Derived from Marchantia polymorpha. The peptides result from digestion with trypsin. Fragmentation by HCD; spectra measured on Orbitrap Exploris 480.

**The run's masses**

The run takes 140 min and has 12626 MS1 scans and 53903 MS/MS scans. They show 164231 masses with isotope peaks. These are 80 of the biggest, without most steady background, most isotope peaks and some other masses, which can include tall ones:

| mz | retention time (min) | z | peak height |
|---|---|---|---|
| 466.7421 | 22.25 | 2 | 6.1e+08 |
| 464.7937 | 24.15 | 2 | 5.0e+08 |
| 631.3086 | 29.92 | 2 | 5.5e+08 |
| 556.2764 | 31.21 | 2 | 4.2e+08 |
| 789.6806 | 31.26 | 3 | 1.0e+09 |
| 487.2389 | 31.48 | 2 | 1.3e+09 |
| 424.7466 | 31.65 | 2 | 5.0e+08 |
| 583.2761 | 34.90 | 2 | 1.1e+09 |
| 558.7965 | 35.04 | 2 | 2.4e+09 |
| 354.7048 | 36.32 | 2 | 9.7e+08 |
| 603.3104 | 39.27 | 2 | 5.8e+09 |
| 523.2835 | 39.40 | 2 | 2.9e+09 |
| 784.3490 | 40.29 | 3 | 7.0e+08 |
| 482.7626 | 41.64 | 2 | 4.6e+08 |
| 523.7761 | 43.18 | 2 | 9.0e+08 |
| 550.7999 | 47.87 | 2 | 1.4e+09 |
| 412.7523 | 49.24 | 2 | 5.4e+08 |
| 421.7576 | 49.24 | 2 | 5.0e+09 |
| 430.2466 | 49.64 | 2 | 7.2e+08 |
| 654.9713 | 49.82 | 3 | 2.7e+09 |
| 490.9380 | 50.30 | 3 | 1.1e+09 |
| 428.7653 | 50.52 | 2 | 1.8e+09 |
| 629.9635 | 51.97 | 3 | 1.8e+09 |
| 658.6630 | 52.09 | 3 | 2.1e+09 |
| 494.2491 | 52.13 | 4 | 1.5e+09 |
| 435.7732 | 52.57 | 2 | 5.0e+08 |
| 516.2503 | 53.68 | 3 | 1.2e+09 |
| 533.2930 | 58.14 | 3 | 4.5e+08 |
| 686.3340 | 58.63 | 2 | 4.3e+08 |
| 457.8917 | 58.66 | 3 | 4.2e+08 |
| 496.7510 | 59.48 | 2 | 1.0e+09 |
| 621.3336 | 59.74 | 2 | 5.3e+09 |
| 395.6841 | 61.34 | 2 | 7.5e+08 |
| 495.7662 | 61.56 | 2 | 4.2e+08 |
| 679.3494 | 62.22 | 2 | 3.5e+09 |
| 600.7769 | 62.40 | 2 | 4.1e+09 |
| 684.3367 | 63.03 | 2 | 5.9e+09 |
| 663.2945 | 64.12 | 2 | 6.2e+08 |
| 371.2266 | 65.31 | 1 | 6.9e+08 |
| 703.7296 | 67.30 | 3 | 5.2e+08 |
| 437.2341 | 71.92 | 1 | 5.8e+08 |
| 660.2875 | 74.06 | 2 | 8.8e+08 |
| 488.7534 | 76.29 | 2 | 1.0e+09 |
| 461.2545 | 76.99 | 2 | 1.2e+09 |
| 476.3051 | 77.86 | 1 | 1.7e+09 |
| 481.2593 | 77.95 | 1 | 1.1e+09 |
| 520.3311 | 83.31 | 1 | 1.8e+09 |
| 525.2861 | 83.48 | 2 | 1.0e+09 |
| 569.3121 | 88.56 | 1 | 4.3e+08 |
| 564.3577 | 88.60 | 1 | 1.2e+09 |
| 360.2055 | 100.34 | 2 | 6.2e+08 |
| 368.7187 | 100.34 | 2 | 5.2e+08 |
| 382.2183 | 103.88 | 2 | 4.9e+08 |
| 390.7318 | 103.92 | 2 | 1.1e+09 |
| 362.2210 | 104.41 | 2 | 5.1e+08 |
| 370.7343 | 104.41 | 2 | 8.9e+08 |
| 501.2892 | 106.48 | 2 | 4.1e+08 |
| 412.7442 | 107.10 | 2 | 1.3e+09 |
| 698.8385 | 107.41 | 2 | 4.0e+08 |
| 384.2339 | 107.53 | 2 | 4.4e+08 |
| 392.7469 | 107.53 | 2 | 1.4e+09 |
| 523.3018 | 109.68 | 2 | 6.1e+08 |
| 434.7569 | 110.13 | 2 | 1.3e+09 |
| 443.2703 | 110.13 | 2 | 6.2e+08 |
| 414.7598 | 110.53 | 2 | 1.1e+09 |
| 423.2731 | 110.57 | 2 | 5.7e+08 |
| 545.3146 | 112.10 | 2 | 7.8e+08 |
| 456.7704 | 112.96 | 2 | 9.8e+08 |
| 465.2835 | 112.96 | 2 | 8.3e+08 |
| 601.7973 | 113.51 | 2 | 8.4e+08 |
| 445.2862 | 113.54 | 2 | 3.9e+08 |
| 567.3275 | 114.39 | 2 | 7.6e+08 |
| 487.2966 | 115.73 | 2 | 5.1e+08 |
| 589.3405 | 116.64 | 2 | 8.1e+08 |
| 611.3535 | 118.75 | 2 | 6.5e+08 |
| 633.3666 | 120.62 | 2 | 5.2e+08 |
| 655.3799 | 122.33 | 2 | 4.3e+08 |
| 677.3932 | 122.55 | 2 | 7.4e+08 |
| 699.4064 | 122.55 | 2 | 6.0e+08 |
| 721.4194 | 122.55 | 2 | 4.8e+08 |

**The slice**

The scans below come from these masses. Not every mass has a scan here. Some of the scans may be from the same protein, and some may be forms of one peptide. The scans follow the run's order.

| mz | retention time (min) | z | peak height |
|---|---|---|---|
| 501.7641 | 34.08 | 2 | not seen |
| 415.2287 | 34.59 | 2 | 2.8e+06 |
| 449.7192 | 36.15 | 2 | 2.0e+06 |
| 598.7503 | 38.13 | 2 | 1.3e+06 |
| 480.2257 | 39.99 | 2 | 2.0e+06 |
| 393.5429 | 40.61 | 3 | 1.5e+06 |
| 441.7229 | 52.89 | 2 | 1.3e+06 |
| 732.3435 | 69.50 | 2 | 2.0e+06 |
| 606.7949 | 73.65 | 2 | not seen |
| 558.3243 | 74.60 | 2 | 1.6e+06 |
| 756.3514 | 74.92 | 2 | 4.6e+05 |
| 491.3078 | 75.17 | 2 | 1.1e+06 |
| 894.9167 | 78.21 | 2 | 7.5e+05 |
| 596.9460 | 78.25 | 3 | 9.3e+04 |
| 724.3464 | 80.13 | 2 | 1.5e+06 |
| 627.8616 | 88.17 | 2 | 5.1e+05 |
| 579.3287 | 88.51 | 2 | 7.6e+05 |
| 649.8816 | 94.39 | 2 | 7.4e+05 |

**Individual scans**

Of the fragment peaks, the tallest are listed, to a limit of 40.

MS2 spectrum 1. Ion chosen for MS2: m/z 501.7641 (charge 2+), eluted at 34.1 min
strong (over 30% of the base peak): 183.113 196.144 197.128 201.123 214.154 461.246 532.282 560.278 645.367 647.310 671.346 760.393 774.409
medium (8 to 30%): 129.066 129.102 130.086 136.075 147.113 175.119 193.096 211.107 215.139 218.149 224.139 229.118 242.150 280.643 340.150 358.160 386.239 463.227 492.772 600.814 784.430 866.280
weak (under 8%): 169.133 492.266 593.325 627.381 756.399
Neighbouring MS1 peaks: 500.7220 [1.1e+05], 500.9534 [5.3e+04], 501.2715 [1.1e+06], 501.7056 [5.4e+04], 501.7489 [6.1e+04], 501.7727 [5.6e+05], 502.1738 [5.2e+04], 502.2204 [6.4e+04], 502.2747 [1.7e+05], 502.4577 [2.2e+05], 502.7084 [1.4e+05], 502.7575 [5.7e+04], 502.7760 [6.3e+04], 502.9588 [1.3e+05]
Top candidate: EVEIAGQTR
Confidence in the match: 0.99
Annotated peaks: 175.12 is y1, 461.25 is y4, 532.28 is y5, 645.37 is y6, 774.41 is y7, 229.12 is b2, 358.16 is b3, 756.40 is y7-H2O, 211.11 is b2-H2O, 340.15 is b3-H2O, 201.12 is a2, 129.07 is int AG, 242.15 is int IAG

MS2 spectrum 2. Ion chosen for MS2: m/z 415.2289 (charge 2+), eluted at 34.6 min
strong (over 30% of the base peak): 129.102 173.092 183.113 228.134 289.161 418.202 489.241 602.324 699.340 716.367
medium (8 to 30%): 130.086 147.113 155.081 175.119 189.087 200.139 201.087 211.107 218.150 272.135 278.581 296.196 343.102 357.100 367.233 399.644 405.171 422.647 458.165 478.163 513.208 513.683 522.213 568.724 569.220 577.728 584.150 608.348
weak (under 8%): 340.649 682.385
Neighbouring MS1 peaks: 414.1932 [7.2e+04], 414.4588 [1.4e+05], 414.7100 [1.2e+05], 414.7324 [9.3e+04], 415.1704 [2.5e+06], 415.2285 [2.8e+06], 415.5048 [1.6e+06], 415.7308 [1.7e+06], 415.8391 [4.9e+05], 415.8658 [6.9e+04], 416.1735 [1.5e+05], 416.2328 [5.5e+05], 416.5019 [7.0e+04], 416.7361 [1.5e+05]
Top candidate: LNLAENR
Confidence in the match: 0.99
Annotated peaks: 175.12 is y1, 289.16 is y2, 418.20 is y3, 489.24 is y4, 602.32 is y5, 716.37 is y6, 228.13 is b2, 272.14 is y2-NH3, 699.34 is y6-NH3, 211.11 is b2-NH3, 200.14 is a2, 173.09 is int AE-CO, 201.09 is int AE

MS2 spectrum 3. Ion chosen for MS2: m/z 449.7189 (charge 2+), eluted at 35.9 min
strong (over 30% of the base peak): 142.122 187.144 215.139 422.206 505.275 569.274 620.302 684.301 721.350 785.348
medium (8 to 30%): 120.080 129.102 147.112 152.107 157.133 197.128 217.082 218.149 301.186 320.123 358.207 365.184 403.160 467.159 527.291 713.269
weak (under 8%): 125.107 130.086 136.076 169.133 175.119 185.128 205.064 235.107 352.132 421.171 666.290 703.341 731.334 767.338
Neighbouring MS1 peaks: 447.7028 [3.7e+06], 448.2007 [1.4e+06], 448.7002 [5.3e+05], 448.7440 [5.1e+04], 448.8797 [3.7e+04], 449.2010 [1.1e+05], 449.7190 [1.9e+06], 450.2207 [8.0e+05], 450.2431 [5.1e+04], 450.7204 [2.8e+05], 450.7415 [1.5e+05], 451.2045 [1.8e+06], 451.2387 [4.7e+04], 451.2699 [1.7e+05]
Top candidate: ITDFGM[Oxidation]AK
Confidence in the match: 0.99
Annotated peaks: 147.11 is y1, 218.15 is y2, 365.18 is y3, 422.21 is y4, 569.27 is y5, 684.30 is y6, 785.35 is y7, 215.14 is b2, 129.10 is y1-H2O, 130.09 is y1-NH3, 301.19 is y3-CH4SO, 358.21 is y4-CH4SO, 505.28 is y5-CH4SO, 620.30 is y6-CH4SO, 666.29 is y6-H2O, 721.35 is y7-CH4SO, 767.34 is y7-H2O, 197.13 is b2-H2O, 187.14 is a2, 205.06 is int GM[Oxidation], 217.08 is int TD, 320.12 is int DFG, 352.13 is int FGM[Oxidation], 421.17 is int TDFG, 467.16 is int DFGM[Oxidation], 120.08 is imm F

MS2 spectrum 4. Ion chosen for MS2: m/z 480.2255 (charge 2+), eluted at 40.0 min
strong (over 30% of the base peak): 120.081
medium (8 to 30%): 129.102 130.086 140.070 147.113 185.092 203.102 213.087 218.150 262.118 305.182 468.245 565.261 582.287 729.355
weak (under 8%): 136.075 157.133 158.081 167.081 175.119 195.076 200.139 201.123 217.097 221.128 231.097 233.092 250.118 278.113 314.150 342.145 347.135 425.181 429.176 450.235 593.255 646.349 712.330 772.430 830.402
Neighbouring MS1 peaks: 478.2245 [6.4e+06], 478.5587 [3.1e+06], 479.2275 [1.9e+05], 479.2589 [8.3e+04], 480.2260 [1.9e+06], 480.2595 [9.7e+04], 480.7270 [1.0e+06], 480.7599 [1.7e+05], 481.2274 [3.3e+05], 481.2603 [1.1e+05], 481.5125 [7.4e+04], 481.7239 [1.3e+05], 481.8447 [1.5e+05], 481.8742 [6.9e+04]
Top candidate: ETFNYSAK
Confidence in the match: 0.99
Annotated peaks: 147.11 is y1, 218.15 is y2, 305.18 is y3, 468.25 is y4, 582.29 is y5, 729.36 is y6, 830.40 is y7, 231.10 is b2, 129.10 is y1-H2O, 130.09 is y1-NH3, 200.14 is y2-H2O, 201.12 is y2-NH3, 450.24 is y4-H2O, 565.26 is y5-NH3, 712.33 is y6-NH3, 213.09 is b2-H2O, 203.10 is a2, 250.12 is int NY-CO, 262.12 is int FN, 278.11 is int NY, 425.18 is int FNY, 120.08 is imm F, 136.08 is imm Y

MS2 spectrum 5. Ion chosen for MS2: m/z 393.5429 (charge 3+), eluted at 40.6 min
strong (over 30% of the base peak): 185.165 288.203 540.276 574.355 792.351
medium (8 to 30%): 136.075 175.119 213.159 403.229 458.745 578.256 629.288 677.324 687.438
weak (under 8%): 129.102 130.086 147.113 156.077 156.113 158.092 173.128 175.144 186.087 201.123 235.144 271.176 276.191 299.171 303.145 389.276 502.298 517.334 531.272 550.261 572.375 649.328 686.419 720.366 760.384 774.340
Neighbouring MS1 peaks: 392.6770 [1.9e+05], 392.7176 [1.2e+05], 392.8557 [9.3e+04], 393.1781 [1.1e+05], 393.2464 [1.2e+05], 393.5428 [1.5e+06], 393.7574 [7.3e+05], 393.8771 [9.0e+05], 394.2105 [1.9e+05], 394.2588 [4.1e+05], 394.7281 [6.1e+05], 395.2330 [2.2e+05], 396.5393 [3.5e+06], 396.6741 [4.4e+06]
Top candidate: VYREEVDLR
Confidence in the match: 0.99
Annotated peaks: 175.12 is y1, 288.20 is y2, 403.23 is y3, 502.30 is y4, 760.38 is y6, 458.75 is y7^2, 540.28 is y8^2, 677.32 is b5, 158.09 is y1-NH3, 271.18 is y2-NH3, 531.27 is y8-H2O^2, 235.14 is a2, 649.33 is a5, 578.26 is int YREE, 136.08 is imm Y

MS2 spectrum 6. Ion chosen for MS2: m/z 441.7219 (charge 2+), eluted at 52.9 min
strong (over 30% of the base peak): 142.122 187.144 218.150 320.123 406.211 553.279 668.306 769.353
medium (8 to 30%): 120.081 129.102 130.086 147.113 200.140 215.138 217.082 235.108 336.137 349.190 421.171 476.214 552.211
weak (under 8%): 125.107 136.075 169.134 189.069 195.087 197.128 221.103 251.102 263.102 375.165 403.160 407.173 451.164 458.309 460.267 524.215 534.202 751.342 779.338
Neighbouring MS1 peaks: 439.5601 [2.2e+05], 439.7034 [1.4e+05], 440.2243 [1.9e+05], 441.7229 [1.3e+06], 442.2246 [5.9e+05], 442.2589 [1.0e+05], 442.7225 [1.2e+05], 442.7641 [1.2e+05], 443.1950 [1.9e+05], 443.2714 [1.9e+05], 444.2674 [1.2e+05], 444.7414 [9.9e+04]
Against scan 3, this peptide measures about 15.99 Da lighter. The peaks in common include that scan's b2, y1 and y2. Moved by the same mass: scan 3's y3 to 349.19, y4 to 406.21, y5 to 553.28, y6 to 668.31, y7 to 769.35.
Top candidate: ITDFGMAK
Confidence in the match: 0.99
Annotated peaks: 147.11 is y1, 218.15 is y2, 349.19 is y3, 406.21 is y4, 553.28 is y5, 668.31 is y6, 769.35 is y7, 215.14 is b2, 129.10 is y1-H2O, 130.09 is y1-NH3, 200.14 is y2-H2O, 751.34 is y7-H2O, 197.13 is b2-H2O, 187.14 is a2, 189.07 is int GM, 217.08 is int TD, 235.11 is int DF-CO, 263.10 is int DF, 320.12 is int DFG, 336.14 is int FGM, 407.17 is int FGMA, 421.17 is int TDFG, 451.16 is int DFGM, 120.08 is imm F

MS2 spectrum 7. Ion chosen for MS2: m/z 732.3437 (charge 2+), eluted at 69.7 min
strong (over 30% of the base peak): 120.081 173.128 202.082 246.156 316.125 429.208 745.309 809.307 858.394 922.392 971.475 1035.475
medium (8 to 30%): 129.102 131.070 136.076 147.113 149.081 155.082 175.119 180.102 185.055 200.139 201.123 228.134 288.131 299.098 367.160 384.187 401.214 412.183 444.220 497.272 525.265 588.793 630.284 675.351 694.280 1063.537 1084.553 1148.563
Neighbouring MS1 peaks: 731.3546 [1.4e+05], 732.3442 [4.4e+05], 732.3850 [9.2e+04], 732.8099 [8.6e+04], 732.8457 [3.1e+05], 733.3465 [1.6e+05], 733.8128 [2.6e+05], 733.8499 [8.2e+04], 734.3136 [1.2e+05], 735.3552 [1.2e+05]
Top candidate: SNNILLDADM[Oxidation]DAR
Confidence in the match: 0.99
Annotated peaks: 175.12 is y1, 246.16 is y2, 694.28 is y6, 809.31 is y7, 922.39 is y8, 1035.48 is y9, 1148.56 is y10, 202.08 is b2, 316.13 is b3, 429.21 is b4, 444.22 is y4-CH4SO, 630.28 is y6-CH4SO, 745.31 is y7-CH4SO, 858.39 is y8-CH4SO, 971.48 is y9-CH4SO, 185.06 is b2-NH3, 299.10 is b3-NH3, 412.18 is b4-NH3, 525.27 is b5-NH3, 288.13 is a3, 401.21 is a4, 200.14 is int NI-CO, 228.13 is int NI

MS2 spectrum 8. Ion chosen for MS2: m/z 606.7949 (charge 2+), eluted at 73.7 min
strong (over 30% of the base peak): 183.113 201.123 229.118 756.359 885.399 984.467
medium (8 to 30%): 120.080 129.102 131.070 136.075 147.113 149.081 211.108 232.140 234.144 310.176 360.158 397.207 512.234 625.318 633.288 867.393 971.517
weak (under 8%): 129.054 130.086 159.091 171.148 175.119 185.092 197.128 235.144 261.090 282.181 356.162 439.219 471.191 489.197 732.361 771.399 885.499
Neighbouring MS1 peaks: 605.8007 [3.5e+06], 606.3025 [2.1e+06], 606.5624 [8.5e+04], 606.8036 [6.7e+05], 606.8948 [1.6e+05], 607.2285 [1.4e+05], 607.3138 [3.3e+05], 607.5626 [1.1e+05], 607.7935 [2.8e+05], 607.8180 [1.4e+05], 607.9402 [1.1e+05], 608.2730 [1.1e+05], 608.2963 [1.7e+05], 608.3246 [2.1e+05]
Top candidate: EVVEMLDYSK
Confidence in the match: 0.99
Annotated peaks: 147.11 is y1, 234.14 is y2, 397.21 is y3, 512.23 is y4, 625.32 is y5, 756.36 is y6, 885.40 is y7, 984.47 is y8, 229.12 is b2, 129.10 is y1-H2O, 130.09 is y1-NH3, 867.39 is y7-H2O, 211.11 is b2-H2O, 310.18 is b3-H2O, 439.22 is b4-H2O, 201.12 is a2, 261.09 is int EM, 360.16 is int VEM, 489.20 is int EMLD, 136.08 is imm Y

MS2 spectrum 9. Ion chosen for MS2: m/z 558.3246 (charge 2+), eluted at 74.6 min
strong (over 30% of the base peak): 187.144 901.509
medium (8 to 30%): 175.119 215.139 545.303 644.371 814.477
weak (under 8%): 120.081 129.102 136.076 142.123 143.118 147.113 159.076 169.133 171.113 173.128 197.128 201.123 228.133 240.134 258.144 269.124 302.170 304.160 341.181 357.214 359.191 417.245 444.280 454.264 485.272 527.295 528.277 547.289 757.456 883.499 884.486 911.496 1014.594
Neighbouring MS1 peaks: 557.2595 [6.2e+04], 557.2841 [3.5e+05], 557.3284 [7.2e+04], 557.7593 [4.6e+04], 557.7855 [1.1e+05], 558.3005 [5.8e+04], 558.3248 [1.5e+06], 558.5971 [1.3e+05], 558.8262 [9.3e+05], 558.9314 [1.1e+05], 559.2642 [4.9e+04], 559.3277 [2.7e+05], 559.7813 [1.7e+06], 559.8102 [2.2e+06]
Top candidate: TLSGLVQLER
Confidence in the match: 0.99
Annotated peaks: 175.12 is y1, 304.16 is y2, 417.25 is y3, 545.30 is y4, 644.37 is y5, 757.46 is y6, 814.48 is y7, 901.51 is y8, 1014.59 is y9, 215.14 is b2, 302.17 is b3, 359.19 is b4, 527.30 is y4-H2O, 528.28 is y4-NH3, 883.50 is y8-H2O, 884.49 is y8-NH3, 197.13 is b2-H2O, 341.18 is b4-H2O, 454.26 is b5-H2O, 187.14 is a2, 143.12 is int GL-CO, 171.11 is int GL, 173.13 is int LS-CO, 201.12 is int LS, 228.13 is int VQ, 240.13 is int LSG-H2O, 258.14 is int LSG, 357.21 is int SGLV

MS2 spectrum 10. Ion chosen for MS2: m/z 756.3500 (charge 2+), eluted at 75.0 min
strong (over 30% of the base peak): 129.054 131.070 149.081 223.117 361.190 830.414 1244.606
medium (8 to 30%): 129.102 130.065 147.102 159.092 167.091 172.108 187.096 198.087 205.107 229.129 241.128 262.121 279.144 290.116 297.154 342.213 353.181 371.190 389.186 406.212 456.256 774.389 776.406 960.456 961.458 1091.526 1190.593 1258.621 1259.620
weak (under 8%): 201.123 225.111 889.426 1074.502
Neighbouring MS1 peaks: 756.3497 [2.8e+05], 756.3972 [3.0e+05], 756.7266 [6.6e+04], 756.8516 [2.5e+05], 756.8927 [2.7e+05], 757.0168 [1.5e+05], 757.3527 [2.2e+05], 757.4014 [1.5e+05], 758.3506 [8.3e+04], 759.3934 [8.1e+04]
Top candidate: unidentified

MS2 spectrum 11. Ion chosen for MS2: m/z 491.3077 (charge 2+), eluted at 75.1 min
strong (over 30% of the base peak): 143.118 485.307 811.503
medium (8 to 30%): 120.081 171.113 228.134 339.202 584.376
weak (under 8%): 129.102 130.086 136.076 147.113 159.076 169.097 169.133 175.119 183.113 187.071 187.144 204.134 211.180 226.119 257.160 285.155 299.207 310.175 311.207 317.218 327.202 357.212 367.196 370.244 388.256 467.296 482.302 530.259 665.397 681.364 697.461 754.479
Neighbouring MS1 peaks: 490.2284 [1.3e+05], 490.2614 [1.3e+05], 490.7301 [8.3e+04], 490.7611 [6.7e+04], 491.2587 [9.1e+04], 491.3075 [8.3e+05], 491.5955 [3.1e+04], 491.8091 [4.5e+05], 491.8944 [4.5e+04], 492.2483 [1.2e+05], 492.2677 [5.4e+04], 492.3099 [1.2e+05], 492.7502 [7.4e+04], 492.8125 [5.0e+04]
Top candidate: GIGGLVPAGLK
Confidence in the match: 0.99
Annotated peaks: 147.11 is y1, 317.22 is y3, 388.26 is y4, 485.31 is y5, 584.38 is y6, 697.46 is y7, 754.48 is y8, 811.50 is y9, 171.11 is b2, 228.13 is b3, 285.16 is b4, 665.40 is b8, 129.10 is y1-H2O, 130.09 is y1-NH3, 299.21 is y3-H2O, 370.24 is y4-H2O, 143.12 is a2, 257.16 is a4, 482.30 is prec-H2O^2, 169.10 is int PA, 226.12 is int PAG, 327.20 is int GGLV, 339.20 is int PAGL

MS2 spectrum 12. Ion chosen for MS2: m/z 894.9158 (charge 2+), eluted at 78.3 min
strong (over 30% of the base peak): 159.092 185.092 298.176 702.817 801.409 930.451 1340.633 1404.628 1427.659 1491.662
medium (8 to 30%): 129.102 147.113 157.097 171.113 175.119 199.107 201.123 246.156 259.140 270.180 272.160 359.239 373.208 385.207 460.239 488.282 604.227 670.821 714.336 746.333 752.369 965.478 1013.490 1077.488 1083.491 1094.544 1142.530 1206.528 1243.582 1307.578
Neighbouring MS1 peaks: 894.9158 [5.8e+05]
Top candidate: [Acetyl]-AAISPTEM[Oxidation]EPSEEIAR
Confidence in the match: 0.99
Annotated peaks: 175.12 is y1, 246.16 is y2, 359.24 is y3, 488.28 is y4, 801.41 is y7, 930.45 is y8, 1077.49 is y9, 1206.53 is y10, 1307.58 is y11, 1404.63 is y12, 702.82 is y12^2, 1491.66 is y13, 746.33 is y13^2, 185.09 is b2, 298.18 is b3, 385.21 is b4, 1013.49 is y9-CH4SO, 1142.53 is y10-CH4SO, 1243.58 is y11-CH4SO, 1340.63 is y12-CH4SO, 670.82 is y12-CH4SO^2, 1427.66 is y13-CH4SO, 714.34 is y13-CH4SO^2, 157.10 is a2, 270.18 is a3, 171.11 is int PT-CO, 199.11 is int PT, 201.12 is int IS, 272.16 is int AIS, 604.23 is int PTEM[Oxidation]E

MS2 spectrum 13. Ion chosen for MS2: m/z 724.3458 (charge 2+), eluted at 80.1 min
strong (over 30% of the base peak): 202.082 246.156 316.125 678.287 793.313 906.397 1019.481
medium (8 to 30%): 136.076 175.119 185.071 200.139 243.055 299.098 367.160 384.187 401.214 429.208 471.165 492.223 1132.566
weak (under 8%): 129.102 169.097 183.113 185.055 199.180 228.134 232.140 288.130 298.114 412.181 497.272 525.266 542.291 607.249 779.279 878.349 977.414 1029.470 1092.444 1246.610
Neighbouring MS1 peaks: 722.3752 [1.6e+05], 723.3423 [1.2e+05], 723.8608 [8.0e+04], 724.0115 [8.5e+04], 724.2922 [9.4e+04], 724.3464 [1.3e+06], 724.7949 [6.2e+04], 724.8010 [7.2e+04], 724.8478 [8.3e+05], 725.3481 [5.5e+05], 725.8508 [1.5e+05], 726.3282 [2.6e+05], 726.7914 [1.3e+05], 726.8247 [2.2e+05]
Compared with scan 7, this peptide measures about 16.00 Da lighter. Shared peaks include that scan's b2, b3, b4, y1 and y2. Moved by the same mass: that scan's y6 to 678.29, y7 to 793.31, y8 to 906.40, y9 to 1019.48, y10 to 1132.57.
Top candidate: SNNILLDADMDAR
Confidence in the match: 0.99
Annotated peaks: 175.12 is y1, 246.16 is y2, 492.22 is y4, 607.25 is y5, 678.29 is y6, 793.31 is y7, 906.40 is y8, 1019.48 is y9, 1132.57 is y10, 1246.61 is y11, 202.08 is b2, 316.13 is b3, 429.21 is b4, 542.29 is b5, 185.06 is b2-NH3, 298.11 is b3-H2O, 299.10 is b3-NH3, 412.18 is b4-NH3, 525.27 is b5-NH3, 288.13 is a3, 401.21 is a4, 200.14 is int NI-CO, 228.13 is int NI

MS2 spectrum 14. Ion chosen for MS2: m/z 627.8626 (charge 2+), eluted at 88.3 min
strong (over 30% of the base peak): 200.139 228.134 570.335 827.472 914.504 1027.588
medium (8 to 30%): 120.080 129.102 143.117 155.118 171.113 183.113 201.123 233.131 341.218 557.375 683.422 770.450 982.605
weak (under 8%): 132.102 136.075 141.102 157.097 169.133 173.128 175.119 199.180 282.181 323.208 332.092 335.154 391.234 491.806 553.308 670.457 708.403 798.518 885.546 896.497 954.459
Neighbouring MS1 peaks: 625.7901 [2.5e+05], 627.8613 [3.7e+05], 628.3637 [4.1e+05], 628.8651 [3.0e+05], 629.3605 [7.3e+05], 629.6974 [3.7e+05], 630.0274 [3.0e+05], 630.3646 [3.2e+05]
Top candidate: NLLSGSLPAGLGR
Confidence in the match: 0.99
Annotated peaks: 175.12 is y1, 570.34 is y6, 683.42 is y7, 770.45 is y8, 827.47 is y9, 914.50 is y10, 1027.59 is y11, 228.13 is b2, 341.22 is b3, 553.31 is y6-NH3, 896.50 is y10-H2O, 323.21 is b3-H2O, 200.14 is a2, 143.12 is int GL-CO, 171.11 is int GL, 173.13 is int LS-CO, 183.11 is int LS-H2O, 201.12 is int LS, 282.18 is int LPA

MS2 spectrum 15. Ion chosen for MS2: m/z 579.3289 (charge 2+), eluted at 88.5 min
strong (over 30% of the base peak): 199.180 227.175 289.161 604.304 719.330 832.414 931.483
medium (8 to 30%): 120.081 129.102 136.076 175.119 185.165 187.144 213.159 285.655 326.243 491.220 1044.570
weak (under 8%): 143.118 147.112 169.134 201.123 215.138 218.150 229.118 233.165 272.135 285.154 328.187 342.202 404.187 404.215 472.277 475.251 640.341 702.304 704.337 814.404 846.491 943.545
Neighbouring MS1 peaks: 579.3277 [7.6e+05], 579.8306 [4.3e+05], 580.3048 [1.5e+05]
Top candidate: LLVLDLSDNR
Confidence in the match: 0.99
Annotated peaks: 175.12 is y1, 289.16 is y2, 404.19 is y3, 491.22 is y4, 604.30 is y5, 719.33 is y6, 832.41 is y7, 931.48 is y8, 1044.57 is y9, 227.18 is b2, 326.24 is b3, 272.14 is y2-NH3, 702.30 is y6-NH3, 814.40 is y7-H2O, 199.18 is a2, 185.17 is int LV-CO, 201.12 is int LS, 213.16 is int LV, 229.12 is int LD, 328.19 is int VLD, 342.20 is int LDL

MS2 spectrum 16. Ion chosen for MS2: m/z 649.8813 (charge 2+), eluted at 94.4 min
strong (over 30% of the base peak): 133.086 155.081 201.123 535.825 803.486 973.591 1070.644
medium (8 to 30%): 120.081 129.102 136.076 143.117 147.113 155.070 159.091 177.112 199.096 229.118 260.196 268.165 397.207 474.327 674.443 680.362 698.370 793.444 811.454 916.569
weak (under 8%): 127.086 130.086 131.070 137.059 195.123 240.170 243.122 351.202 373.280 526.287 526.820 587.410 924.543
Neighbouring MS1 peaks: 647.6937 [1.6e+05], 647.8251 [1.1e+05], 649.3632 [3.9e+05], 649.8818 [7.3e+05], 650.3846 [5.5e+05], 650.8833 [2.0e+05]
Top candidate: VEPGIESLTLLK
Confidence in the match: 0.99
Annotated peaks: 147.11 is y1, 260.20 is y2, 373.28 is y3, 474.33 is y4, 587.41 is y5, 674.44 is y6, 803.49 is y7, 916.57 is y8, 973.59 is y9, 1070.64 is y10, 535.83 is y10^2, 229.12 is b2, 129.10 is y1-H2O, 130.09 is y1-NH3, 526.82 is y10-H2O^2, 201.12 is a2, 127.09 is int PG-CO, 155.08 is int PG, 268.17 is int PGI, 397.21 is int EPGI

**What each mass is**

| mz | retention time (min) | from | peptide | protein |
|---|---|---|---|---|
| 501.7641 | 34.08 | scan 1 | EVEIAGQTR | Protein kinase domain-containing protein (A0AAF6ARW1) |
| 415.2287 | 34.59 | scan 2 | LNLAENR | Protein kinase domain-containing protein (A0AAF6ARW1) |
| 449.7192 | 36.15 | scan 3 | ITDFGM[Oxidation]AK | Protein kinase domain-containing protein (A0AAF6ARW1) |
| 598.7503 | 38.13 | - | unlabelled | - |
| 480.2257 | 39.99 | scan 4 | ETFNYSAK | ABC transporter domain-containing protein (A0A176WM44) |
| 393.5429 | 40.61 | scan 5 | VYREEVDLR | ABC transporter domain-containing protein (A0A176WM44) |
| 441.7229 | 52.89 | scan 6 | ITDFGMAK | Protein kinase domain-containing protein (A0AAF6ARW1) |
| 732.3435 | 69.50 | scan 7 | SNNILLDADM[Oxidation]DAR | Protein kinase domain-containing protein (A0AAF6ARW1) |
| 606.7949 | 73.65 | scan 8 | EVVEMLDYSK | Protein kinase domain-containing protein (A0AAF6ARW1) |
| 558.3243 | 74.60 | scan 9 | TLSGLVQLER | Protein kinase domain-containing protein (A0AAF6ARW1) |
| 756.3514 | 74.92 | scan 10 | unlabelled | - |
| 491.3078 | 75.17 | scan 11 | GIGGLVPAGLK | Protein kinase domain-containing protein (A0AAF6ARW1) |
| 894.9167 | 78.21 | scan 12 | [Acetyl]-AAISPTEM[Oxidation]EPSEEIAR | ABC transporter domain-containing protein (A0A176WM44) |
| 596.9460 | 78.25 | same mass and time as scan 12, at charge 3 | [Acetyl]-AAISPTEM[Oxidation]EPSEEIAR | ABC transporter domain-containing protein (A0A176WM44) |
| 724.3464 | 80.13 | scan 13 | SNNILLDADMDAR | Protein kinase domain-containing protein (A0AAF6ARW1) |
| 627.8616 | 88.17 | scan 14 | NLLSGSLPAGLGR | Protein kinase domain-containing protein (A0AAF6ARW1) |
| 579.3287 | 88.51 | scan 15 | LLVLDLSDNR | Protein kinase domain-containing protein (A0AAF6ARW1) |
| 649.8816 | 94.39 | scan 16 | VEPGIESLTLLK | Protein kinase domain-containing protein (A0AAF6ARW1) |

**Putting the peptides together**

- Scans 1, 2, 3, 6, 7, 8, 9, 11, 13, 14, 15 and 16: 10 peptides of Protein kinase domain-containing protein (Mp_1g19400, A0AAF6ARW1). These scans cover residues 204-214, 393-405, 434-443, 500-516, 521-532, 785-793, 883-903 and 1028-1037 of its 1066 residues.
- Scans 4, 5 and 12: 3 peptides of ABC transporter domain-containing protein (AXG93_1200s1780, A0A176WM44). These scans cover residues 2-17, 94-102 and 278-285 of its 1566 residues.